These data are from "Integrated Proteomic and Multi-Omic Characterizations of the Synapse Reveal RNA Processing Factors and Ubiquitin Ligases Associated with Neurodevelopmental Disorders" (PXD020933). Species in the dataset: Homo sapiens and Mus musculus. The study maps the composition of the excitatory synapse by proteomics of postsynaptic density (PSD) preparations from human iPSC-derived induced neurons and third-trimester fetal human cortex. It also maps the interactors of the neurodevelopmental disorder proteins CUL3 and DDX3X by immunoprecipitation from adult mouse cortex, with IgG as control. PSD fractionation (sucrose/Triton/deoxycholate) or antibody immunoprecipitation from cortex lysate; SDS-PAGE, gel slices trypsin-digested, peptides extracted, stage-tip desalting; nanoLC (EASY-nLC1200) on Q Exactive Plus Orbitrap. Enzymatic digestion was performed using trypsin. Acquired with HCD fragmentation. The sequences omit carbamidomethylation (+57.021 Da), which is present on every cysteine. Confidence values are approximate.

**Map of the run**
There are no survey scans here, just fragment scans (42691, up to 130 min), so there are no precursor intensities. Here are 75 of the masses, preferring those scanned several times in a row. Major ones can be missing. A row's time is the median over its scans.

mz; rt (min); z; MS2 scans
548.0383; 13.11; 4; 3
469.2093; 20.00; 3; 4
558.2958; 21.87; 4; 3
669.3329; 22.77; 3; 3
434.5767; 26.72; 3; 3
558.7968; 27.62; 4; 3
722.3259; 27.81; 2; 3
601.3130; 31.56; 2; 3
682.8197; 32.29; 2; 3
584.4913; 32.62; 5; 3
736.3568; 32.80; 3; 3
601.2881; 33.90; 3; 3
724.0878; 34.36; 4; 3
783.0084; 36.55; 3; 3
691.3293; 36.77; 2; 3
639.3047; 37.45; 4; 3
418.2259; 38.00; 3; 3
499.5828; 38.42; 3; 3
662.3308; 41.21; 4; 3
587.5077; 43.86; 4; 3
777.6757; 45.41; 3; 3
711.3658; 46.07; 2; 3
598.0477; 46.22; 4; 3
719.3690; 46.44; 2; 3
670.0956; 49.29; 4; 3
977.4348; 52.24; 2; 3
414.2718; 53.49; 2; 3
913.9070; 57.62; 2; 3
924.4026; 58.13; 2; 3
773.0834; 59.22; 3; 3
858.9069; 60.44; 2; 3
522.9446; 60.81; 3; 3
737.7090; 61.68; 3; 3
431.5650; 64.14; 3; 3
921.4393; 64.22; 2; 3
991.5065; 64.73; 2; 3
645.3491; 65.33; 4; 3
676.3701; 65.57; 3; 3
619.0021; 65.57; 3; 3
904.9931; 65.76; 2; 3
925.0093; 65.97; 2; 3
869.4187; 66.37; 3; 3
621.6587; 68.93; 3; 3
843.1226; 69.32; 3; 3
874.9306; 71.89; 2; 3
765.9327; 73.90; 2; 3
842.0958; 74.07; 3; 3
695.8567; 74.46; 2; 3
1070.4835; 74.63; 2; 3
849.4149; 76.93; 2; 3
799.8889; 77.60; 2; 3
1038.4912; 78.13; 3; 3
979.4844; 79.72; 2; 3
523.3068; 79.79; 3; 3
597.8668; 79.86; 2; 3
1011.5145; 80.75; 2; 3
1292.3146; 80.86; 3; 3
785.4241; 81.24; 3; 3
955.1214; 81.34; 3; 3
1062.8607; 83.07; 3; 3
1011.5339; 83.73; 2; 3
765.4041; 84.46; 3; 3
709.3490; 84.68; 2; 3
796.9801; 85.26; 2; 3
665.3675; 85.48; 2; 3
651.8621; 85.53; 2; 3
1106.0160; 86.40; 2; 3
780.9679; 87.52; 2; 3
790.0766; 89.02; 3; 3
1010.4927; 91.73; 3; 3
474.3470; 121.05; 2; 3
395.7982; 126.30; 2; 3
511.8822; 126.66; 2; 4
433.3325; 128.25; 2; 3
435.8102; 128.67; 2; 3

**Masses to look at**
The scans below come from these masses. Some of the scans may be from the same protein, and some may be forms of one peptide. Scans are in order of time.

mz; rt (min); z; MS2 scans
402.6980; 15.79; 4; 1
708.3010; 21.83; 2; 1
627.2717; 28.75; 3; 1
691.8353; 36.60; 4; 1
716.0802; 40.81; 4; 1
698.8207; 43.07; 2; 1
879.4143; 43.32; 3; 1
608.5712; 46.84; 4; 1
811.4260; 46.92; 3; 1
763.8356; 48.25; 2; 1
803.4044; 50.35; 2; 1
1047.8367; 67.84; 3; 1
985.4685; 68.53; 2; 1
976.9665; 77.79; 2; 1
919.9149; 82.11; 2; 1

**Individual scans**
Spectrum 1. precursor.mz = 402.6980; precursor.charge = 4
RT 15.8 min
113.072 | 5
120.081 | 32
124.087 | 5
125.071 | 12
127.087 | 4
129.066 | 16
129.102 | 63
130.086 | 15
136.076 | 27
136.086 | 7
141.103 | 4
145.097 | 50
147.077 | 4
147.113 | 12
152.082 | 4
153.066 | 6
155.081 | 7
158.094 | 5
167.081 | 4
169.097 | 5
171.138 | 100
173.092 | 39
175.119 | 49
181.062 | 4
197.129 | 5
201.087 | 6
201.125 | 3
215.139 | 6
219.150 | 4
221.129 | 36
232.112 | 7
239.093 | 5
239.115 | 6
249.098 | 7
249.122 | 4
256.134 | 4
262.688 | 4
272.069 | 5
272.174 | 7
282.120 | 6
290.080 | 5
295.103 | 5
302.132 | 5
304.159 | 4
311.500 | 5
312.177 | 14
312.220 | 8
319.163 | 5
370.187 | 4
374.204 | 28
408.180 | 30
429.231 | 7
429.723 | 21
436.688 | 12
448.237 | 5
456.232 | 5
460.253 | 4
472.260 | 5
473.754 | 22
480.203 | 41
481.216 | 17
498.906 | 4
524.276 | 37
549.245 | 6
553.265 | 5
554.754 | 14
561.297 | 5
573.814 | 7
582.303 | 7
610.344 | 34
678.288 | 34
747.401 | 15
Candidate: TAECVTAQHGLQHR (99%)
From: Thrombospondin type-1 domain-containing protein 7B (THSD7B, Q9C0I4)
Annotated peaks: y1 175.12 | y2 312.18 | y5 610.34 | y6 747.40 | y6 2+ 374.20 | y8 2+ 473.75 | y9 2+ 524.28 | y10 2+ 573.81 | b2 173.09 | b3 302.13 | y1-NH3 158.09 | y7-NH3 2+ 429.72 | b2-H2O 155.08 | a2 145.10

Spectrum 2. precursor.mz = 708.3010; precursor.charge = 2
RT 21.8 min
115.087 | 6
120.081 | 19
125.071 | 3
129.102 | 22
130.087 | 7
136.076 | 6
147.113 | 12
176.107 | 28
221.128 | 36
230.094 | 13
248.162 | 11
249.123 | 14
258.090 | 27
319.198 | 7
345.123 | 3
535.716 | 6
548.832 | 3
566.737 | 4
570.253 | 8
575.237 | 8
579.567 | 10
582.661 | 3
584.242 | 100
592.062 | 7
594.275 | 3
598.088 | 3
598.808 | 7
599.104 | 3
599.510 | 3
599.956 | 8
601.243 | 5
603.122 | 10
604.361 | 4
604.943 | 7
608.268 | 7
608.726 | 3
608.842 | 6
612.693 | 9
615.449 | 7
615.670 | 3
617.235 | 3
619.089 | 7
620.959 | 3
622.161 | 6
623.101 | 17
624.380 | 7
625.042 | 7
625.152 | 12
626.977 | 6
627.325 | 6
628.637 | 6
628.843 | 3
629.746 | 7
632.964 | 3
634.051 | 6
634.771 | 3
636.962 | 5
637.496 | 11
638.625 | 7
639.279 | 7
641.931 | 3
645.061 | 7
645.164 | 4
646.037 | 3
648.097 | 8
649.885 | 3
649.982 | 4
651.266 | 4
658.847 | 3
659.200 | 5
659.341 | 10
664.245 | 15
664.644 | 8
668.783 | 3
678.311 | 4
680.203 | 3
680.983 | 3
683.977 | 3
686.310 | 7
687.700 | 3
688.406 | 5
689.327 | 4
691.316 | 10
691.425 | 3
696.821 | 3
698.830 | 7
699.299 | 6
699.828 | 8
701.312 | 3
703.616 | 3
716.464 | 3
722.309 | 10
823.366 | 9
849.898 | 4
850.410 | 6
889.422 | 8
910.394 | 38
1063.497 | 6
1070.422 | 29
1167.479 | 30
Candidate: FTPCSTNCEATK (99%)
From: Thrombospondin type-1 domain-containing protein 7B (THSD7B, Q9C0I4)
Annotated peaks: y1 147.11 | y2 248.16 | y3 319.20 | y5 608.27 | y6 722.31 | y7 823.37 | y8 910.39 | y9 1070.42 | y9 2+ 535.72 | y10 1167.48 | y10 2+ 584.24 | y11 2+ 634.77 | b2 249.12 | y1-H2O 129.10 | y1-NH3 130.09 | a2 221.13 | p-H2O 2+ 699.30 | internal PC-CO 230.09 | internal PC 258.09 | internal PCS 345.12 | F immonium 120.08

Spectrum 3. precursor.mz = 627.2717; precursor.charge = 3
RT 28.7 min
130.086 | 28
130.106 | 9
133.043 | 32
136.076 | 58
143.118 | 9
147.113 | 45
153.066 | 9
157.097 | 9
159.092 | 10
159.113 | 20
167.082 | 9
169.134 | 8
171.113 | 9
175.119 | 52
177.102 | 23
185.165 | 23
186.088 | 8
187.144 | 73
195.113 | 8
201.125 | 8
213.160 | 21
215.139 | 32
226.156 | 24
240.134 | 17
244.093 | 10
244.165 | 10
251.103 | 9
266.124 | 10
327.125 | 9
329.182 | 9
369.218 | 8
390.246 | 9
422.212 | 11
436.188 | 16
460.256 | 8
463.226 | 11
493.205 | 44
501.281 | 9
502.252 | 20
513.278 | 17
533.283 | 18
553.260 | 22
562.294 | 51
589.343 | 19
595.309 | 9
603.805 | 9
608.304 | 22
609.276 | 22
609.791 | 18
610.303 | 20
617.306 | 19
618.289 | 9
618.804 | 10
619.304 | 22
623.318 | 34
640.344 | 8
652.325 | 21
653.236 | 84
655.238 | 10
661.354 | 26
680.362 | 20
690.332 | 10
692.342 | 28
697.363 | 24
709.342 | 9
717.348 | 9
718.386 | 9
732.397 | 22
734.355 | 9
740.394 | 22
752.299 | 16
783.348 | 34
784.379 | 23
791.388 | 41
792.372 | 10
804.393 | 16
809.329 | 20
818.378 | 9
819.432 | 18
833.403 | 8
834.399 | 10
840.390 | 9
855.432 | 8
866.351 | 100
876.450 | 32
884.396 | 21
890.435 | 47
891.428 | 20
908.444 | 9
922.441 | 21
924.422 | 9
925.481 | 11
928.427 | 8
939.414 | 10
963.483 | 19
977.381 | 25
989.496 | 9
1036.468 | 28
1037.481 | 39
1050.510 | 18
Candidate: KPFSYCTQGGVCGCEK picked at isotope +2 (98%)
From: Thrombospondin type-1 domain-containing protein 7B (THSD7B, Q9C0I4)
Annotated peaks: y1 147.11 | y3 436.19 | y4 493.21 | y5 653.24 | y5 2+ 327.13 | y6 752.30 | y7 809.33 | y8 866.35 | b2 226.16 | b4 460.26 | b5 623.32 | b6 783.35 | b7 884.40 | y1-NH3 130.09 | y9-NH3 977.38 | C(cam) immonium 133.04 | Y immonium 136.08

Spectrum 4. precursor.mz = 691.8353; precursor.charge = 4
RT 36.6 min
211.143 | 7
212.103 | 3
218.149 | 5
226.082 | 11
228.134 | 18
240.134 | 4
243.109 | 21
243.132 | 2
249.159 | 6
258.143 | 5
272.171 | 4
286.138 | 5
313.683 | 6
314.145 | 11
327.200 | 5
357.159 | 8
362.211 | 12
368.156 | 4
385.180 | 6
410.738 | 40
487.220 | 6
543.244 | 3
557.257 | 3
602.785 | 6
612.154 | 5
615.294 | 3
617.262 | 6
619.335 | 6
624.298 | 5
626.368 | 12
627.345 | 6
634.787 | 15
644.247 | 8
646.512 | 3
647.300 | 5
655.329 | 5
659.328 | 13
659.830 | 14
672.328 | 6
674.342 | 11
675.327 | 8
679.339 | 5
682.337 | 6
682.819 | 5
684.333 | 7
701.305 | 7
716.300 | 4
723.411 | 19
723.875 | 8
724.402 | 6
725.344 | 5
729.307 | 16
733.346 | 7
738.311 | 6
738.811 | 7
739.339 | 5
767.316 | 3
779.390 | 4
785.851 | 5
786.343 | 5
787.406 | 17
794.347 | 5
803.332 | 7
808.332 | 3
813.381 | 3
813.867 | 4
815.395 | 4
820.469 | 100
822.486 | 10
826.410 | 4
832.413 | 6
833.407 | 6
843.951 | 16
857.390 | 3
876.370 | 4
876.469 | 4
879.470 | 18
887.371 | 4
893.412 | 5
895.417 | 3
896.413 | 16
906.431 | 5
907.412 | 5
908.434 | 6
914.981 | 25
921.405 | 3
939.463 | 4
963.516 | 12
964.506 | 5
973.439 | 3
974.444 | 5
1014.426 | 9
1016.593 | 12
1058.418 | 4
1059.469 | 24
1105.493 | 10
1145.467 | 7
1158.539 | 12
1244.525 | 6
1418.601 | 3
Candidate: AVCQNDRGEDVSGSLCPVPPPPERK (90%)
From: Thrombospondin type-1 domain-containing protein 7B (THSD7B, Q9C0I4)
Annotated peaks: y5 626.37 | y5 2+ 313.68 | y6 723.41 | y6 2+ 362.21 | y7 820.47 | y7 2+ 410.74 | y9 1016.59 | b10 1145.47 | b11 1244.53 | b14 2+ 738.31 | b14-H2O 2+ 729.31 | b15-H2O 2+ 785.85 | b15-NH3 2+ 786.34 | b22-NH3 2+ 1158.54 | internal GSL-H2O 240.13 | internal GSL 258.14 | internal CPV 357.16 | b14 2+ isotope 738.81

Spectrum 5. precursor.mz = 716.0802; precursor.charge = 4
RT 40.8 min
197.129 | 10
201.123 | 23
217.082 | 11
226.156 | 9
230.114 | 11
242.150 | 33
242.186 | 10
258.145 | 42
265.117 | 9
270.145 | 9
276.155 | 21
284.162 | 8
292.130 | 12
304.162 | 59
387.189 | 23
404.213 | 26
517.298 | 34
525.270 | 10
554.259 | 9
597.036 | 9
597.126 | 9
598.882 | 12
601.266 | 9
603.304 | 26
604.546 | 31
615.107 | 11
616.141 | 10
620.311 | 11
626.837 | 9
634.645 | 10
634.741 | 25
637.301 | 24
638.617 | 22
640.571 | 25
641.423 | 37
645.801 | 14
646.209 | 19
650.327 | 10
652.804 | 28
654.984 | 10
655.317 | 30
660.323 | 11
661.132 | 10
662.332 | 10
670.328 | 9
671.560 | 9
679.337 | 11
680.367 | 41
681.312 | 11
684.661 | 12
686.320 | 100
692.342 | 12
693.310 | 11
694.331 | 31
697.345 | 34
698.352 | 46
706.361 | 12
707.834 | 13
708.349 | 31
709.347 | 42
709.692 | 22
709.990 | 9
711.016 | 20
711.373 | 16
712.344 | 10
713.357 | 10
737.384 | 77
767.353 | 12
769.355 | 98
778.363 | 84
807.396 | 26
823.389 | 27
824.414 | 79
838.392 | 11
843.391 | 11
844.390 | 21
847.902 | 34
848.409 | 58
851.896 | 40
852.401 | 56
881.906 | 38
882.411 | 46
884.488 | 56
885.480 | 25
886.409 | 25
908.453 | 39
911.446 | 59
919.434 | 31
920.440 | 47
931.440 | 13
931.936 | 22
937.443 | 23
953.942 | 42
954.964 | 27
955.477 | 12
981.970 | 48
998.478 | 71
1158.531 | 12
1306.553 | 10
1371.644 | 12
Candidate: AVACSDKN(deam)GRPVDPSFCSSSGYIQEK picked at isotope +1 (90%)
From: Thrombospondin type-1 domain-containing protein 7B (THSD7B, Q9C0I4)
Annotated peaks: y2 276.16 | y3 404.21 | y4 517.30 | y5 680.37 | y6 737.38 | y7 824.41 | y8 911.45 | y9 998.48 | b3 242.15 | b13 1371.64 | b13 2+ 686.32 | b15 2+ 778.36 | b16 2+ 851.90 | y2-H2O 258.15 | y3-NH3 387.19 | y7-NH3 807.40 | b15-H2O 2+ 769.36 | b16-NH3 2+ 843.39 | b16 2+ isotope 852.40

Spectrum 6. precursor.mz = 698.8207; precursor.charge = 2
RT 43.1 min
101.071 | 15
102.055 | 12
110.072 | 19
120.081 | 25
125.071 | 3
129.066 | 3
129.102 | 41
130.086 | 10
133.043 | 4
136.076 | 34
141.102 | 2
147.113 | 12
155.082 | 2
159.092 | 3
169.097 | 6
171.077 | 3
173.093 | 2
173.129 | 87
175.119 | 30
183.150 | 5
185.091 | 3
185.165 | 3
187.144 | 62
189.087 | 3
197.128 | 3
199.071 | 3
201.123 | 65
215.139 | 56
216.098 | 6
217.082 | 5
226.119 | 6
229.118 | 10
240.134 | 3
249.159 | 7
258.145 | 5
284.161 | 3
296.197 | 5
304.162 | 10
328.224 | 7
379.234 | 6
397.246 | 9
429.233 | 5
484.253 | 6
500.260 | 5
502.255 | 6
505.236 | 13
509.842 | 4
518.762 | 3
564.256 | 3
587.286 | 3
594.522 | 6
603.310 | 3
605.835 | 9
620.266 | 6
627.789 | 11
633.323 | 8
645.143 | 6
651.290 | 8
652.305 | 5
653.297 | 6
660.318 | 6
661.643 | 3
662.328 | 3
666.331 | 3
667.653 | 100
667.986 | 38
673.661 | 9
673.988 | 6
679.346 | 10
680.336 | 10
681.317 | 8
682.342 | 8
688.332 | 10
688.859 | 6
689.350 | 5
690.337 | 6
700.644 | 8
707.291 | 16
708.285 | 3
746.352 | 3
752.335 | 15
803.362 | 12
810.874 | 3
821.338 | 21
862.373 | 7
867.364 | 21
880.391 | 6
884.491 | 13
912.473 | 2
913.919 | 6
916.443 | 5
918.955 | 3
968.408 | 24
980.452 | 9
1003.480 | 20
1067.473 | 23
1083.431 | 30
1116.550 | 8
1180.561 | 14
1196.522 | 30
Candidate: TVLDFNSDSNER (99%)
From: Thrombospondin type-1 domain-containing protein 7B (THSD7B, Q9C0I4)
Annotated peaks: y1 175.12 | y2 304.16 | y4 505.24 | y5 620.27 | y6 707.29 | y7 821.34 | y8 968.41 | y9 1083.43 | y10 1196.52 | b2 201.12 | b4 429.23 | b6 690.34 | b3-H2O 296.20 | a2 173.13 | E immonium 102.06 | F immonium 120.08
Further peaks fit a co-eluting peptide: TIISLDTSQM(ox)NR/2 at m/z 697.85, with b2 215.14 | b3 328.22 | y4 564.26 | y5 651.29 | y6 752.34 | y7 867.36 | y8 980.45 | y9 1067.47 | y10 1180.56

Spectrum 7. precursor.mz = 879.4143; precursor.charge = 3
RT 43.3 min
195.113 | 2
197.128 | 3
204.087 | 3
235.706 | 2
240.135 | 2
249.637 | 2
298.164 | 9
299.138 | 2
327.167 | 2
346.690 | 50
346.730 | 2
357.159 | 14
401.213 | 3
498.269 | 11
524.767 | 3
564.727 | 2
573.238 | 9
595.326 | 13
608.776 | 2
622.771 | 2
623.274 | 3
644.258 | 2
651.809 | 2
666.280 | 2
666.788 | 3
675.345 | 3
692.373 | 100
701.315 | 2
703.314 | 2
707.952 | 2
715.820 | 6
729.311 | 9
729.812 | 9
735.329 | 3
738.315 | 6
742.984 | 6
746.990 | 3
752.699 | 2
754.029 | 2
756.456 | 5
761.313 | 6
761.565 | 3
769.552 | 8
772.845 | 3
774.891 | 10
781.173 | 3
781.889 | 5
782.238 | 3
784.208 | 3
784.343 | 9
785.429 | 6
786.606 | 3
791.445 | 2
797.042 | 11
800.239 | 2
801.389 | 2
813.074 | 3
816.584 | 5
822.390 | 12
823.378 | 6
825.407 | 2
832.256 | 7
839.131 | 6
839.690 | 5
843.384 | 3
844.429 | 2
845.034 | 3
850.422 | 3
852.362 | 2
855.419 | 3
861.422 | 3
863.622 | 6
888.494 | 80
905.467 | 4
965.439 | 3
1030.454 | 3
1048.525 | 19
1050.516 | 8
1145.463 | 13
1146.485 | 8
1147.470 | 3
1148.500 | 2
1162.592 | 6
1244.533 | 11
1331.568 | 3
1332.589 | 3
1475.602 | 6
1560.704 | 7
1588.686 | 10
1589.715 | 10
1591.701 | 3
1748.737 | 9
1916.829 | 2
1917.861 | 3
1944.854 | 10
Relative to scan 4, this peptide measures about 128.09 Da lighter. Shared peaks include scan 4's b10, b11 and b14 2+. Shifted by that mass, divided by the ion's charge: scan 4's y5 to 498.27 (y4 here), y5 2+ to 249.64 (y4 2+ here), y6 to 595.33 (y5 here), y6 2+ to 298.16 (y5 2+ here), y7 to 692.37 (y6 here).
Candidate: AVCQNDRGEDVSGSLCPVPPPPER (99%)
From: Thrombospondin type-1 domain-containing protein 7B (THSD7B, Q9C0I4)
Annotated peaks: y3 401.21 | y4 498.27 | y4 2+ 249.64 | y5 595.33 | y5 2+ 298.16 | y6 692.37 | y6 2+ 346.69 | y7 791.45 | y8 888.49 | y9 1048.53 | y9 2+ 524.77 | b5 573.24 | b10 1145.46 | b11 1244.53 | b11 2+ 622.77 | b12 1331.57 | b12 2+ 666.28 | b14 1475.60 | b14 2+ 738.32 | b15 1588.69 | b16 1748.74 | b18 1944.85 | y6-NH3 675.35 | b10-NH3 2+ 564.73 | b14-H2O 2+ 729.31 | a15 1560.70 | internal PP 195.11 | internal PV 197.13 | internal CPV 357.16 | b11 2+ isotope 623.27 | b12 2+ isotope 666.79 | b14-H2O 2+ isotope 729.81

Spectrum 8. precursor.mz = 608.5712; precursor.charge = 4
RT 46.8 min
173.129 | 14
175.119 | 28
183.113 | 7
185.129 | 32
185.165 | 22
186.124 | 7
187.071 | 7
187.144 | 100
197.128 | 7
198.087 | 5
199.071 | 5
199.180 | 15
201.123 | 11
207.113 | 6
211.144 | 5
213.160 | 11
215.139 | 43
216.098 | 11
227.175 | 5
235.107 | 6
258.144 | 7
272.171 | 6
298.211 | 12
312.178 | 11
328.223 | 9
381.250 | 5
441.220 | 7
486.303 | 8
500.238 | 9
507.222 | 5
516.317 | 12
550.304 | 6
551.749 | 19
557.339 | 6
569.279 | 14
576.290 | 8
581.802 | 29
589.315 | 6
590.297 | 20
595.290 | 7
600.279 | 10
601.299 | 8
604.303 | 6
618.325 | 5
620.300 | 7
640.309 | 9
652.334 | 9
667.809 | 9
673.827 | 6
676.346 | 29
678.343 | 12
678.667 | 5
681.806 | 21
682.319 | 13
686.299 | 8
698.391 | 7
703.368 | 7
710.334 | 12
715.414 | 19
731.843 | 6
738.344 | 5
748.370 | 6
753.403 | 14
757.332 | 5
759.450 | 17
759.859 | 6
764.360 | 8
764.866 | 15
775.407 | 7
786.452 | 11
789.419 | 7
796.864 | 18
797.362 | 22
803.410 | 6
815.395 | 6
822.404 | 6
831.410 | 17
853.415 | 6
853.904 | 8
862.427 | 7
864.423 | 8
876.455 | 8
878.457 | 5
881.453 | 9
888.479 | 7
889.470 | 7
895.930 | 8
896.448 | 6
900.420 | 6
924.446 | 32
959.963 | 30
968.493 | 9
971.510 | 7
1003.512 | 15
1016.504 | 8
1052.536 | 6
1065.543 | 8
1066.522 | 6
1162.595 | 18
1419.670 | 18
Candidate: TILALAGEGGKPCPPSQALQEHR picked at isotope +1 (99%)
From: Thrombospondin type-1 domain-containing protein 7B (THSD7B, Q9C0I4)
Annotated peaks: y1 175.12 | y2 312.18 | y3 441.22 | y4 569.28 | y6 753.40 | y7 881.45 | y8 968.49 | y9 1065.54 | y10 1162.60 | y10 2+ 581.80 | y12 1419.67 | y12 2+ 710.33 | y15 2+ 831.41 | y16 2+ 895.93 | y17 2+ 924.45 | y18 2+ 959.96 | y18 3+ 640.31 | y19 2+ 1016.50 | b2 215.14 | b3 328.22 | b16 2+ 775.41 | y7-NH3 864.42 | y15-H2O 2+ 822.40 | b2-H2O 197.13 | b4-H2O 381.25 | a2 187.14 | internal ILA 298.21

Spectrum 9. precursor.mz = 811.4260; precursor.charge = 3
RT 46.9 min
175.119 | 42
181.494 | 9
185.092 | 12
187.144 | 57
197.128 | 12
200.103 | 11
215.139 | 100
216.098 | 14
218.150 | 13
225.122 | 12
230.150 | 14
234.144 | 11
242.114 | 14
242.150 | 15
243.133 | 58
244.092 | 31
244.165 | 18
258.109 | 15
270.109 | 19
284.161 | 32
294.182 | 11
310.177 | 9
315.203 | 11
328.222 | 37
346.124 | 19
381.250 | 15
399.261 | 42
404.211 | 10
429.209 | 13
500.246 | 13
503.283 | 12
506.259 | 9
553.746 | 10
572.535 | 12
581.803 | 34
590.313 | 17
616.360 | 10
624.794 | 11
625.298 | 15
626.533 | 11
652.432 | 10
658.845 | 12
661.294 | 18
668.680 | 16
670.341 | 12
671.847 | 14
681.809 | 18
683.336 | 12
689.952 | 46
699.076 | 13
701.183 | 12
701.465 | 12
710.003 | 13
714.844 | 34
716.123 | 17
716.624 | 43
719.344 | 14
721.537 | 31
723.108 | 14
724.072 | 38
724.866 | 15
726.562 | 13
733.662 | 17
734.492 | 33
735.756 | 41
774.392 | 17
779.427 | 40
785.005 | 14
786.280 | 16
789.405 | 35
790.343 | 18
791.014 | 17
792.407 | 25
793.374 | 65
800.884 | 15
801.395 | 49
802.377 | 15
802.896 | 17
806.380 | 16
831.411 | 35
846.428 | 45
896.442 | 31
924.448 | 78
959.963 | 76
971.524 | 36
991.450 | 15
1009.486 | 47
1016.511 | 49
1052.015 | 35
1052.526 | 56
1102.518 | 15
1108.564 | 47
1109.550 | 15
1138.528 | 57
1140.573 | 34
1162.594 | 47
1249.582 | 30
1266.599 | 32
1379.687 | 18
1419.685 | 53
Candidate: TILALAGEGGKPCPPSQALQEHR picked at isotope +2 (99%)
From: Thrombospondin type-1 domain-containing protein 7B (THSD7B, Q9C0I4)
Annotated peaks: y1 175.12 | y10 1162.59 | y10 2+ 581.80 | y12 1419.69 | y13 2+ 774.39 | y14 2+ 802.90 | y15 2+ 831.41 | y17 2+ 924.45 | y18 2+ 959.96 | y19 2+ 1016.51 | y20 2+ 1052.02 | y21 2+ 1108.56 | b2 215.14 | b3 328.22 | b4 399.26 | b2-H2O 197.13 | b4-H2O 381.25 | a2 187.14 | internal LAG 242.15 | internal GEG 244.09 | internal AGE 258.11 | y20 2+ isotope 1052.53

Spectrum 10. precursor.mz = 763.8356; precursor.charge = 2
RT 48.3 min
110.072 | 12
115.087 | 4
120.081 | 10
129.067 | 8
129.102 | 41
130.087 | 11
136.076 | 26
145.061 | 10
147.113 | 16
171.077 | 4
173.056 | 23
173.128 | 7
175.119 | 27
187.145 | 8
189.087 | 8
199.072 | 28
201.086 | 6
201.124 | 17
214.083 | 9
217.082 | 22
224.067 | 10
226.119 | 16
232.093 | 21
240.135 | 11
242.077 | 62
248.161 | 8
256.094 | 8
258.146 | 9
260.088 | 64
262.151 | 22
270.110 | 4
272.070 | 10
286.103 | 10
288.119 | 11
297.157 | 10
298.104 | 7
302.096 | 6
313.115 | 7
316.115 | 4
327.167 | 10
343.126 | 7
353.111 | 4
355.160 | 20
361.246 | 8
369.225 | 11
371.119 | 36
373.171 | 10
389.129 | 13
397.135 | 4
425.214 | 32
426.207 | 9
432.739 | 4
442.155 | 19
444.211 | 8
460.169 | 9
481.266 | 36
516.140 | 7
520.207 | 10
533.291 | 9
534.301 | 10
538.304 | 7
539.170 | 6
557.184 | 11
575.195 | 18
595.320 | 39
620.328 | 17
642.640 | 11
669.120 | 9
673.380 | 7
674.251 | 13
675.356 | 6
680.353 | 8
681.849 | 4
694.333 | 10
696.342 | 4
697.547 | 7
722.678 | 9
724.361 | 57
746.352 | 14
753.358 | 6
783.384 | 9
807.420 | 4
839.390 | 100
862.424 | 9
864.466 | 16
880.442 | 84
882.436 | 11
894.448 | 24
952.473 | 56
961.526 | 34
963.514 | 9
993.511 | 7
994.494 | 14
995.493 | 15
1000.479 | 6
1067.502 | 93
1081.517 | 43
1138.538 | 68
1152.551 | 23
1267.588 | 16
Candidate: ECEDVSLCPVYR (90%)
From: Thrombospondin type-1 domain-containing protein 7B (THSD7B, Q9C0I4)
Annotated peaks: y1 175.12 | y4 534.30 | y5 694.33 | y6 807.42 | y7 894.45 | y8 993.51 | b2-H2O 272.07 | b4-H2O 516.14 | Y immonium 136.08

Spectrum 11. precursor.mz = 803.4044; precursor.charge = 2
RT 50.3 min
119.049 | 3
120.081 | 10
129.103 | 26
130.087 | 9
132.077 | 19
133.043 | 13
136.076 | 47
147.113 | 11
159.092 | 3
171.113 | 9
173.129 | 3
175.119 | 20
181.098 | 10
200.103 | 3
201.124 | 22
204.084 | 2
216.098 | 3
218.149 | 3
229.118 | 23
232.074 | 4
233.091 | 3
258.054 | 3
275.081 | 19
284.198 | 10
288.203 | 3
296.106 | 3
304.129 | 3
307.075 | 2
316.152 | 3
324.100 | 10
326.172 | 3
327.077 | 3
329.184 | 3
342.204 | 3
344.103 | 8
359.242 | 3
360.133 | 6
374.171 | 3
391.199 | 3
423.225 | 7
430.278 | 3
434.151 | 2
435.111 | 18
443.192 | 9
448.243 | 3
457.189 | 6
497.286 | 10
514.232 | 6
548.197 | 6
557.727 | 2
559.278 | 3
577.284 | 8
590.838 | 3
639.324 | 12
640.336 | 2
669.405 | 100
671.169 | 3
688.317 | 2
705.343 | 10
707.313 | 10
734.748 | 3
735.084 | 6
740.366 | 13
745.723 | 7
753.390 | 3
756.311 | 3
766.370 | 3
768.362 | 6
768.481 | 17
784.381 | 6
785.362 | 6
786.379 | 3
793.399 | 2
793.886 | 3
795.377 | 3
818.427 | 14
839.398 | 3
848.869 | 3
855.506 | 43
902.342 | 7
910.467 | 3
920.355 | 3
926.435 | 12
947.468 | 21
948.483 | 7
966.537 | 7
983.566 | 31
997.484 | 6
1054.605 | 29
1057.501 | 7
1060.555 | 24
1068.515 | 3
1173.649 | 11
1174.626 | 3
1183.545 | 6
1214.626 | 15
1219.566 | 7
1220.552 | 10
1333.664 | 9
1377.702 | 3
Candidate: EVYCAQSVPAAAALR (99%)
From: Thrombospondin type-1 domain-containing protein 7B (THSD7B, Q9C0I4)
Annotated peaks: y1 175.12 | y2 288.20 | y3 359.24 | y4 430.28 | y7 669.41 | y8 768.48 | y9 855.51 | y10 983.57 | y11 1054.61 | y12 1214.63 | y13 1377.70 | b2 229.12 | y10-NH3 966.54 | b3-H2O 374.17 | a2 201.12 | internal CAQ 360.13 | C(cam) immonium 133.04 | Y immonium 136.08

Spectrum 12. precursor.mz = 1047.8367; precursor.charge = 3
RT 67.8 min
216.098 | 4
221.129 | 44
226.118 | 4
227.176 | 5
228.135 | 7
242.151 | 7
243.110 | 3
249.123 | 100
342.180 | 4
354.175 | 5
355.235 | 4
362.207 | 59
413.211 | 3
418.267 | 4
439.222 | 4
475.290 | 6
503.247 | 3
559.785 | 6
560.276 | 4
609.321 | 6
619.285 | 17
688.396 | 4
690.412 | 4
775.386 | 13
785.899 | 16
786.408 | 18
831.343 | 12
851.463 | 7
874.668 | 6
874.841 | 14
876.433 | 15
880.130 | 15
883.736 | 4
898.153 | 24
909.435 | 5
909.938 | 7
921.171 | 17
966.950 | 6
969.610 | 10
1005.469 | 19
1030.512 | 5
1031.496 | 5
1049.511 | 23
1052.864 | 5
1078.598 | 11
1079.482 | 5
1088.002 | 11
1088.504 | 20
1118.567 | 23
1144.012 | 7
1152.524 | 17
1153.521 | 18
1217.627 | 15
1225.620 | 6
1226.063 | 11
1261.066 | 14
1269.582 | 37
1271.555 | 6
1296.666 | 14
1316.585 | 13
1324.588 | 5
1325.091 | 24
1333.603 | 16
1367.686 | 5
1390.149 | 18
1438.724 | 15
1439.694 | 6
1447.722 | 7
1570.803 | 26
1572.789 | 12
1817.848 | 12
Candidate: TFIIQSFENQDSCPQQVLETRPCTGGK picked at isotope +1 (99%)
From: Thrombospondin type-1 domain-containing protein 7B (THSD7B, Q9C0I4)
Annotated peaks: y6 619.29 | y7 775.39 | y8 876.43 | y9 1005.47 | y9 2+ 503.25 | y10 1118.57 | y10 2+ 559.79 | y11 1217.63 | y11 2+ 609.32 | y14 1570.80 | y14 2+ 785.90 | y16 1817.85 | y16 2+ 909.44 | y17 2+ 966.95 | y19 2+ 1088.00 | y20 2+ 1152.52 | y21 2+ 1226.06 | y22 2+ 1269.58 | y23 2+ 1333.60 | b2 249.12 | b3 362.21 | b4 475.29 | b23 2+ 1390.15 | y19-NH3 2+ 1079.48 | y20-NH3 2+ 1144.01 | y22-NH3 2+ 1261.07 | y23-H2O 2+ 1324.59 | y23-NH3 2+ 1325.09 | a2 221.13 | internal QS 216.10 | internal PQ 226.12 | internal II 227.18 | internal QV 228.14 | internal IQ 242.15 | internal NQ 243.11 | internal PQQ 354.18 | internal IIQ 355.24 | y14 2+ isotope 786.41 | y16 2+ isotope 909.94 | y19 2+ isotope 1088.50

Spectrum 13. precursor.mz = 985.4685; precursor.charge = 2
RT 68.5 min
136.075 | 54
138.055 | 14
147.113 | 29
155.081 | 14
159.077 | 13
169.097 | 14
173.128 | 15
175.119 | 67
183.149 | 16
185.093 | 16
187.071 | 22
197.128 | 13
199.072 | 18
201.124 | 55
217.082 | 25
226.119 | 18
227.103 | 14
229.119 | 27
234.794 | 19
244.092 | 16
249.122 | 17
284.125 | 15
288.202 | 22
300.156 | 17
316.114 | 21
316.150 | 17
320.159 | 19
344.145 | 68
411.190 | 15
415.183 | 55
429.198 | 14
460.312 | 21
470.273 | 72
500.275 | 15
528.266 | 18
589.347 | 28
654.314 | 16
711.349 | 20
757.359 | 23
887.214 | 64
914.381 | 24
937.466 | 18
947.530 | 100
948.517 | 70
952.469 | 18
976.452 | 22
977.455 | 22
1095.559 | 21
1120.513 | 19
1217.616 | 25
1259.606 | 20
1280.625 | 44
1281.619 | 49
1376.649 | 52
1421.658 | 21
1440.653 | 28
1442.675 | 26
Candidate: VEDALCGEM(ox)PFQDSILK picked at isotope +2 (99%)
From: Thrombospondin type-1 domain-containing protein 7B (THSD7B, Q9C0I4)
Annotated peaks: y1 147.11 | y4 460.31 | y8 947.53 | y11 1280.63 | y12 1440.65 | b2 229.12 | b3 344.15 | b4 415.18 | b5 528.27 | y12-CH4SO 1376.65 | a2 201.12 | a3 316.15 | a5 500.28 | internal DAL 300.16 | internal EDA 316.11 | internal EDAL 429.20 | y11 isotope 1281.62

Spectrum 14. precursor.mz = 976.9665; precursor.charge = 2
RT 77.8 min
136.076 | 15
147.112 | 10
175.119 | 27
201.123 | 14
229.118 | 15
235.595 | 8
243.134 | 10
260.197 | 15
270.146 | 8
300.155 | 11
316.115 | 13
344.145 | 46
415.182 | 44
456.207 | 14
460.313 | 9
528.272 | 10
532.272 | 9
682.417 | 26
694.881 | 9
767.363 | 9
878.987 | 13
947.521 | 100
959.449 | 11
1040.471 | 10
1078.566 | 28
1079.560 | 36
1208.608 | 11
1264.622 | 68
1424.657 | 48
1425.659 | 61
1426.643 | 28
Candidate: VEDALCGEMPFQDSILK picked at isotope +1 (99%)
From: Thrombospondin type-1 domain-containing protein 7B (THSD7B, Q9C0I4)
Annotated peaks: y1 147.11 | y2 260.20 | y4 460.31 | y8 947.52 | y9 1078.57 | y11 1264.62 | y12 1424.66 | b2 229.12 | b3 344.15 | b4 415.18 | b5 528.27 | a2 201.12 | internal DAL 300.16 | internal EDA 316.12 | y12 isotope 1425.66

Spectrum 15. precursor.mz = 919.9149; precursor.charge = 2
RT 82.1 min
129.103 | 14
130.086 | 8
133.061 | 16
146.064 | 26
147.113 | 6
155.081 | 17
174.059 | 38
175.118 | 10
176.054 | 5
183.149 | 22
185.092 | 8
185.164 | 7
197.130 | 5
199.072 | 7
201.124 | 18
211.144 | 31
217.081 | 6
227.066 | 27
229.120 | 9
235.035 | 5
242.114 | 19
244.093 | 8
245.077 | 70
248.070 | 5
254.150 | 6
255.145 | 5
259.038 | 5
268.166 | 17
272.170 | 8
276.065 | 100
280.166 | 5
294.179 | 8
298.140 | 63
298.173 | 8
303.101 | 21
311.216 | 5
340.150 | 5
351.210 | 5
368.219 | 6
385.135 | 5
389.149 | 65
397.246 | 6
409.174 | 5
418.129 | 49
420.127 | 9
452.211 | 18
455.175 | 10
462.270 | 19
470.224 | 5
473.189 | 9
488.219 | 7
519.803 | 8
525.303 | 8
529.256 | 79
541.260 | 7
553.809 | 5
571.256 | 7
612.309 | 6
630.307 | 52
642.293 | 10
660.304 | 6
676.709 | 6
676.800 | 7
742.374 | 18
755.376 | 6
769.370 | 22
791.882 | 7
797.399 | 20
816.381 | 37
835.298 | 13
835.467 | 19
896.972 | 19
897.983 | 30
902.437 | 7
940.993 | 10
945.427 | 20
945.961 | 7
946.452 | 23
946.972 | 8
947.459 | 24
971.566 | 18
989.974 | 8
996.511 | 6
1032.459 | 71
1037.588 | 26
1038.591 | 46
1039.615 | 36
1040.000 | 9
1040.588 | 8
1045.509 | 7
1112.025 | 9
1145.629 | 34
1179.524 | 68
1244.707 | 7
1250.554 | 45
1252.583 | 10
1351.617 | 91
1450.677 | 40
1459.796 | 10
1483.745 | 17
Candidate: DCIVTAFSEWTPCPR (98%)
From: Thrombospondin type-1 domain-containing protein 7B (THSD7B, Q9C0I4)
Annotated peaks: y1 175.12 | y2 272.17 | y4 529.26 | y5 630.31 | y6 816.38 | y7 945.43 | y8 1032.46 | y9 1179.52 | y10 1250.55 | y11 1351.62 | y12 1450.68 | b2 276.07 | b3 389.15 | b4 488.22 | b6 660.30 | y2-NH3 255.15 | b5-H2O 571.26 | b6-H2O 642.29 | a2 248.07

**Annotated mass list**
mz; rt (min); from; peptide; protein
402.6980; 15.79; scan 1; TAECVTAQHGLQHR; THSD7B
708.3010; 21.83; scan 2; FTPCSTNCEATK; THSD7B
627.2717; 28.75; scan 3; KPFSYCTQGGVCGCEK picked at isotope +2; THSD7B
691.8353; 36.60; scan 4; AVCQNDRGEDVSGSLCPVPPPPERK; THSD7B
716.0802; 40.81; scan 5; AVACSDKN(deam)GRPVDPSFCSSSGYIQEK picked at isotope +1; THSD7B
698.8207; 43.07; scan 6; TVLDFNSDSNER; THSD7B
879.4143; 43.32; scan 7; AVCQNDRGEDVSGSLCPVPPPPER; THSD7B
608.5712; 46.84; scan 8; TILALAGEGGKPCPPSQALQEHR picked at isotope +1; THSD7B
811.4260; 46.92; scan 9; TILALAGEGGKPCPPSQALQEHR picked at isotope +2; THSD7B
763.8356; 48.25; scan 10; ECEDVSLCPVYR; THSD7B
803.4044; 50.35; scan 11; EVYCAQSVPAAAALR; THSD7B
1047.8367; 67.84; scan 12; TFIIQSFENQDSCPQQVLETRPCTGGK picked at isotope +1; THSD7B
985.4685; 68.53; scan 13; VEDALCGEM(ox)PFQDSILK picked at isotope +2; THSD7B
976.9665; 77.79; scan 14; VEDALCGEMPFQDSILK picked at isotope +1; THSD7B
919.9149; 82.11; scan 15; DCIVTAFSEWTPCPR; THSD7B

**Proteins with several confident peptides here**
- Scans 1, 2, 3, 4, 5, 6, 7, 8, 9, 10, 11, 12, 13, 14 and 15: 13 peptides of Thrombospondin type-1 domain-containing protein 7B (THSD7B, Q9C0I4). These scans cover residues 128-141, 265-276, 439-453, 568-592, 631-653, 737-751, 788-799, 880-891, 967-992, 1344-1360, 1403-1429 and 1479-1494 of its 1606 residues.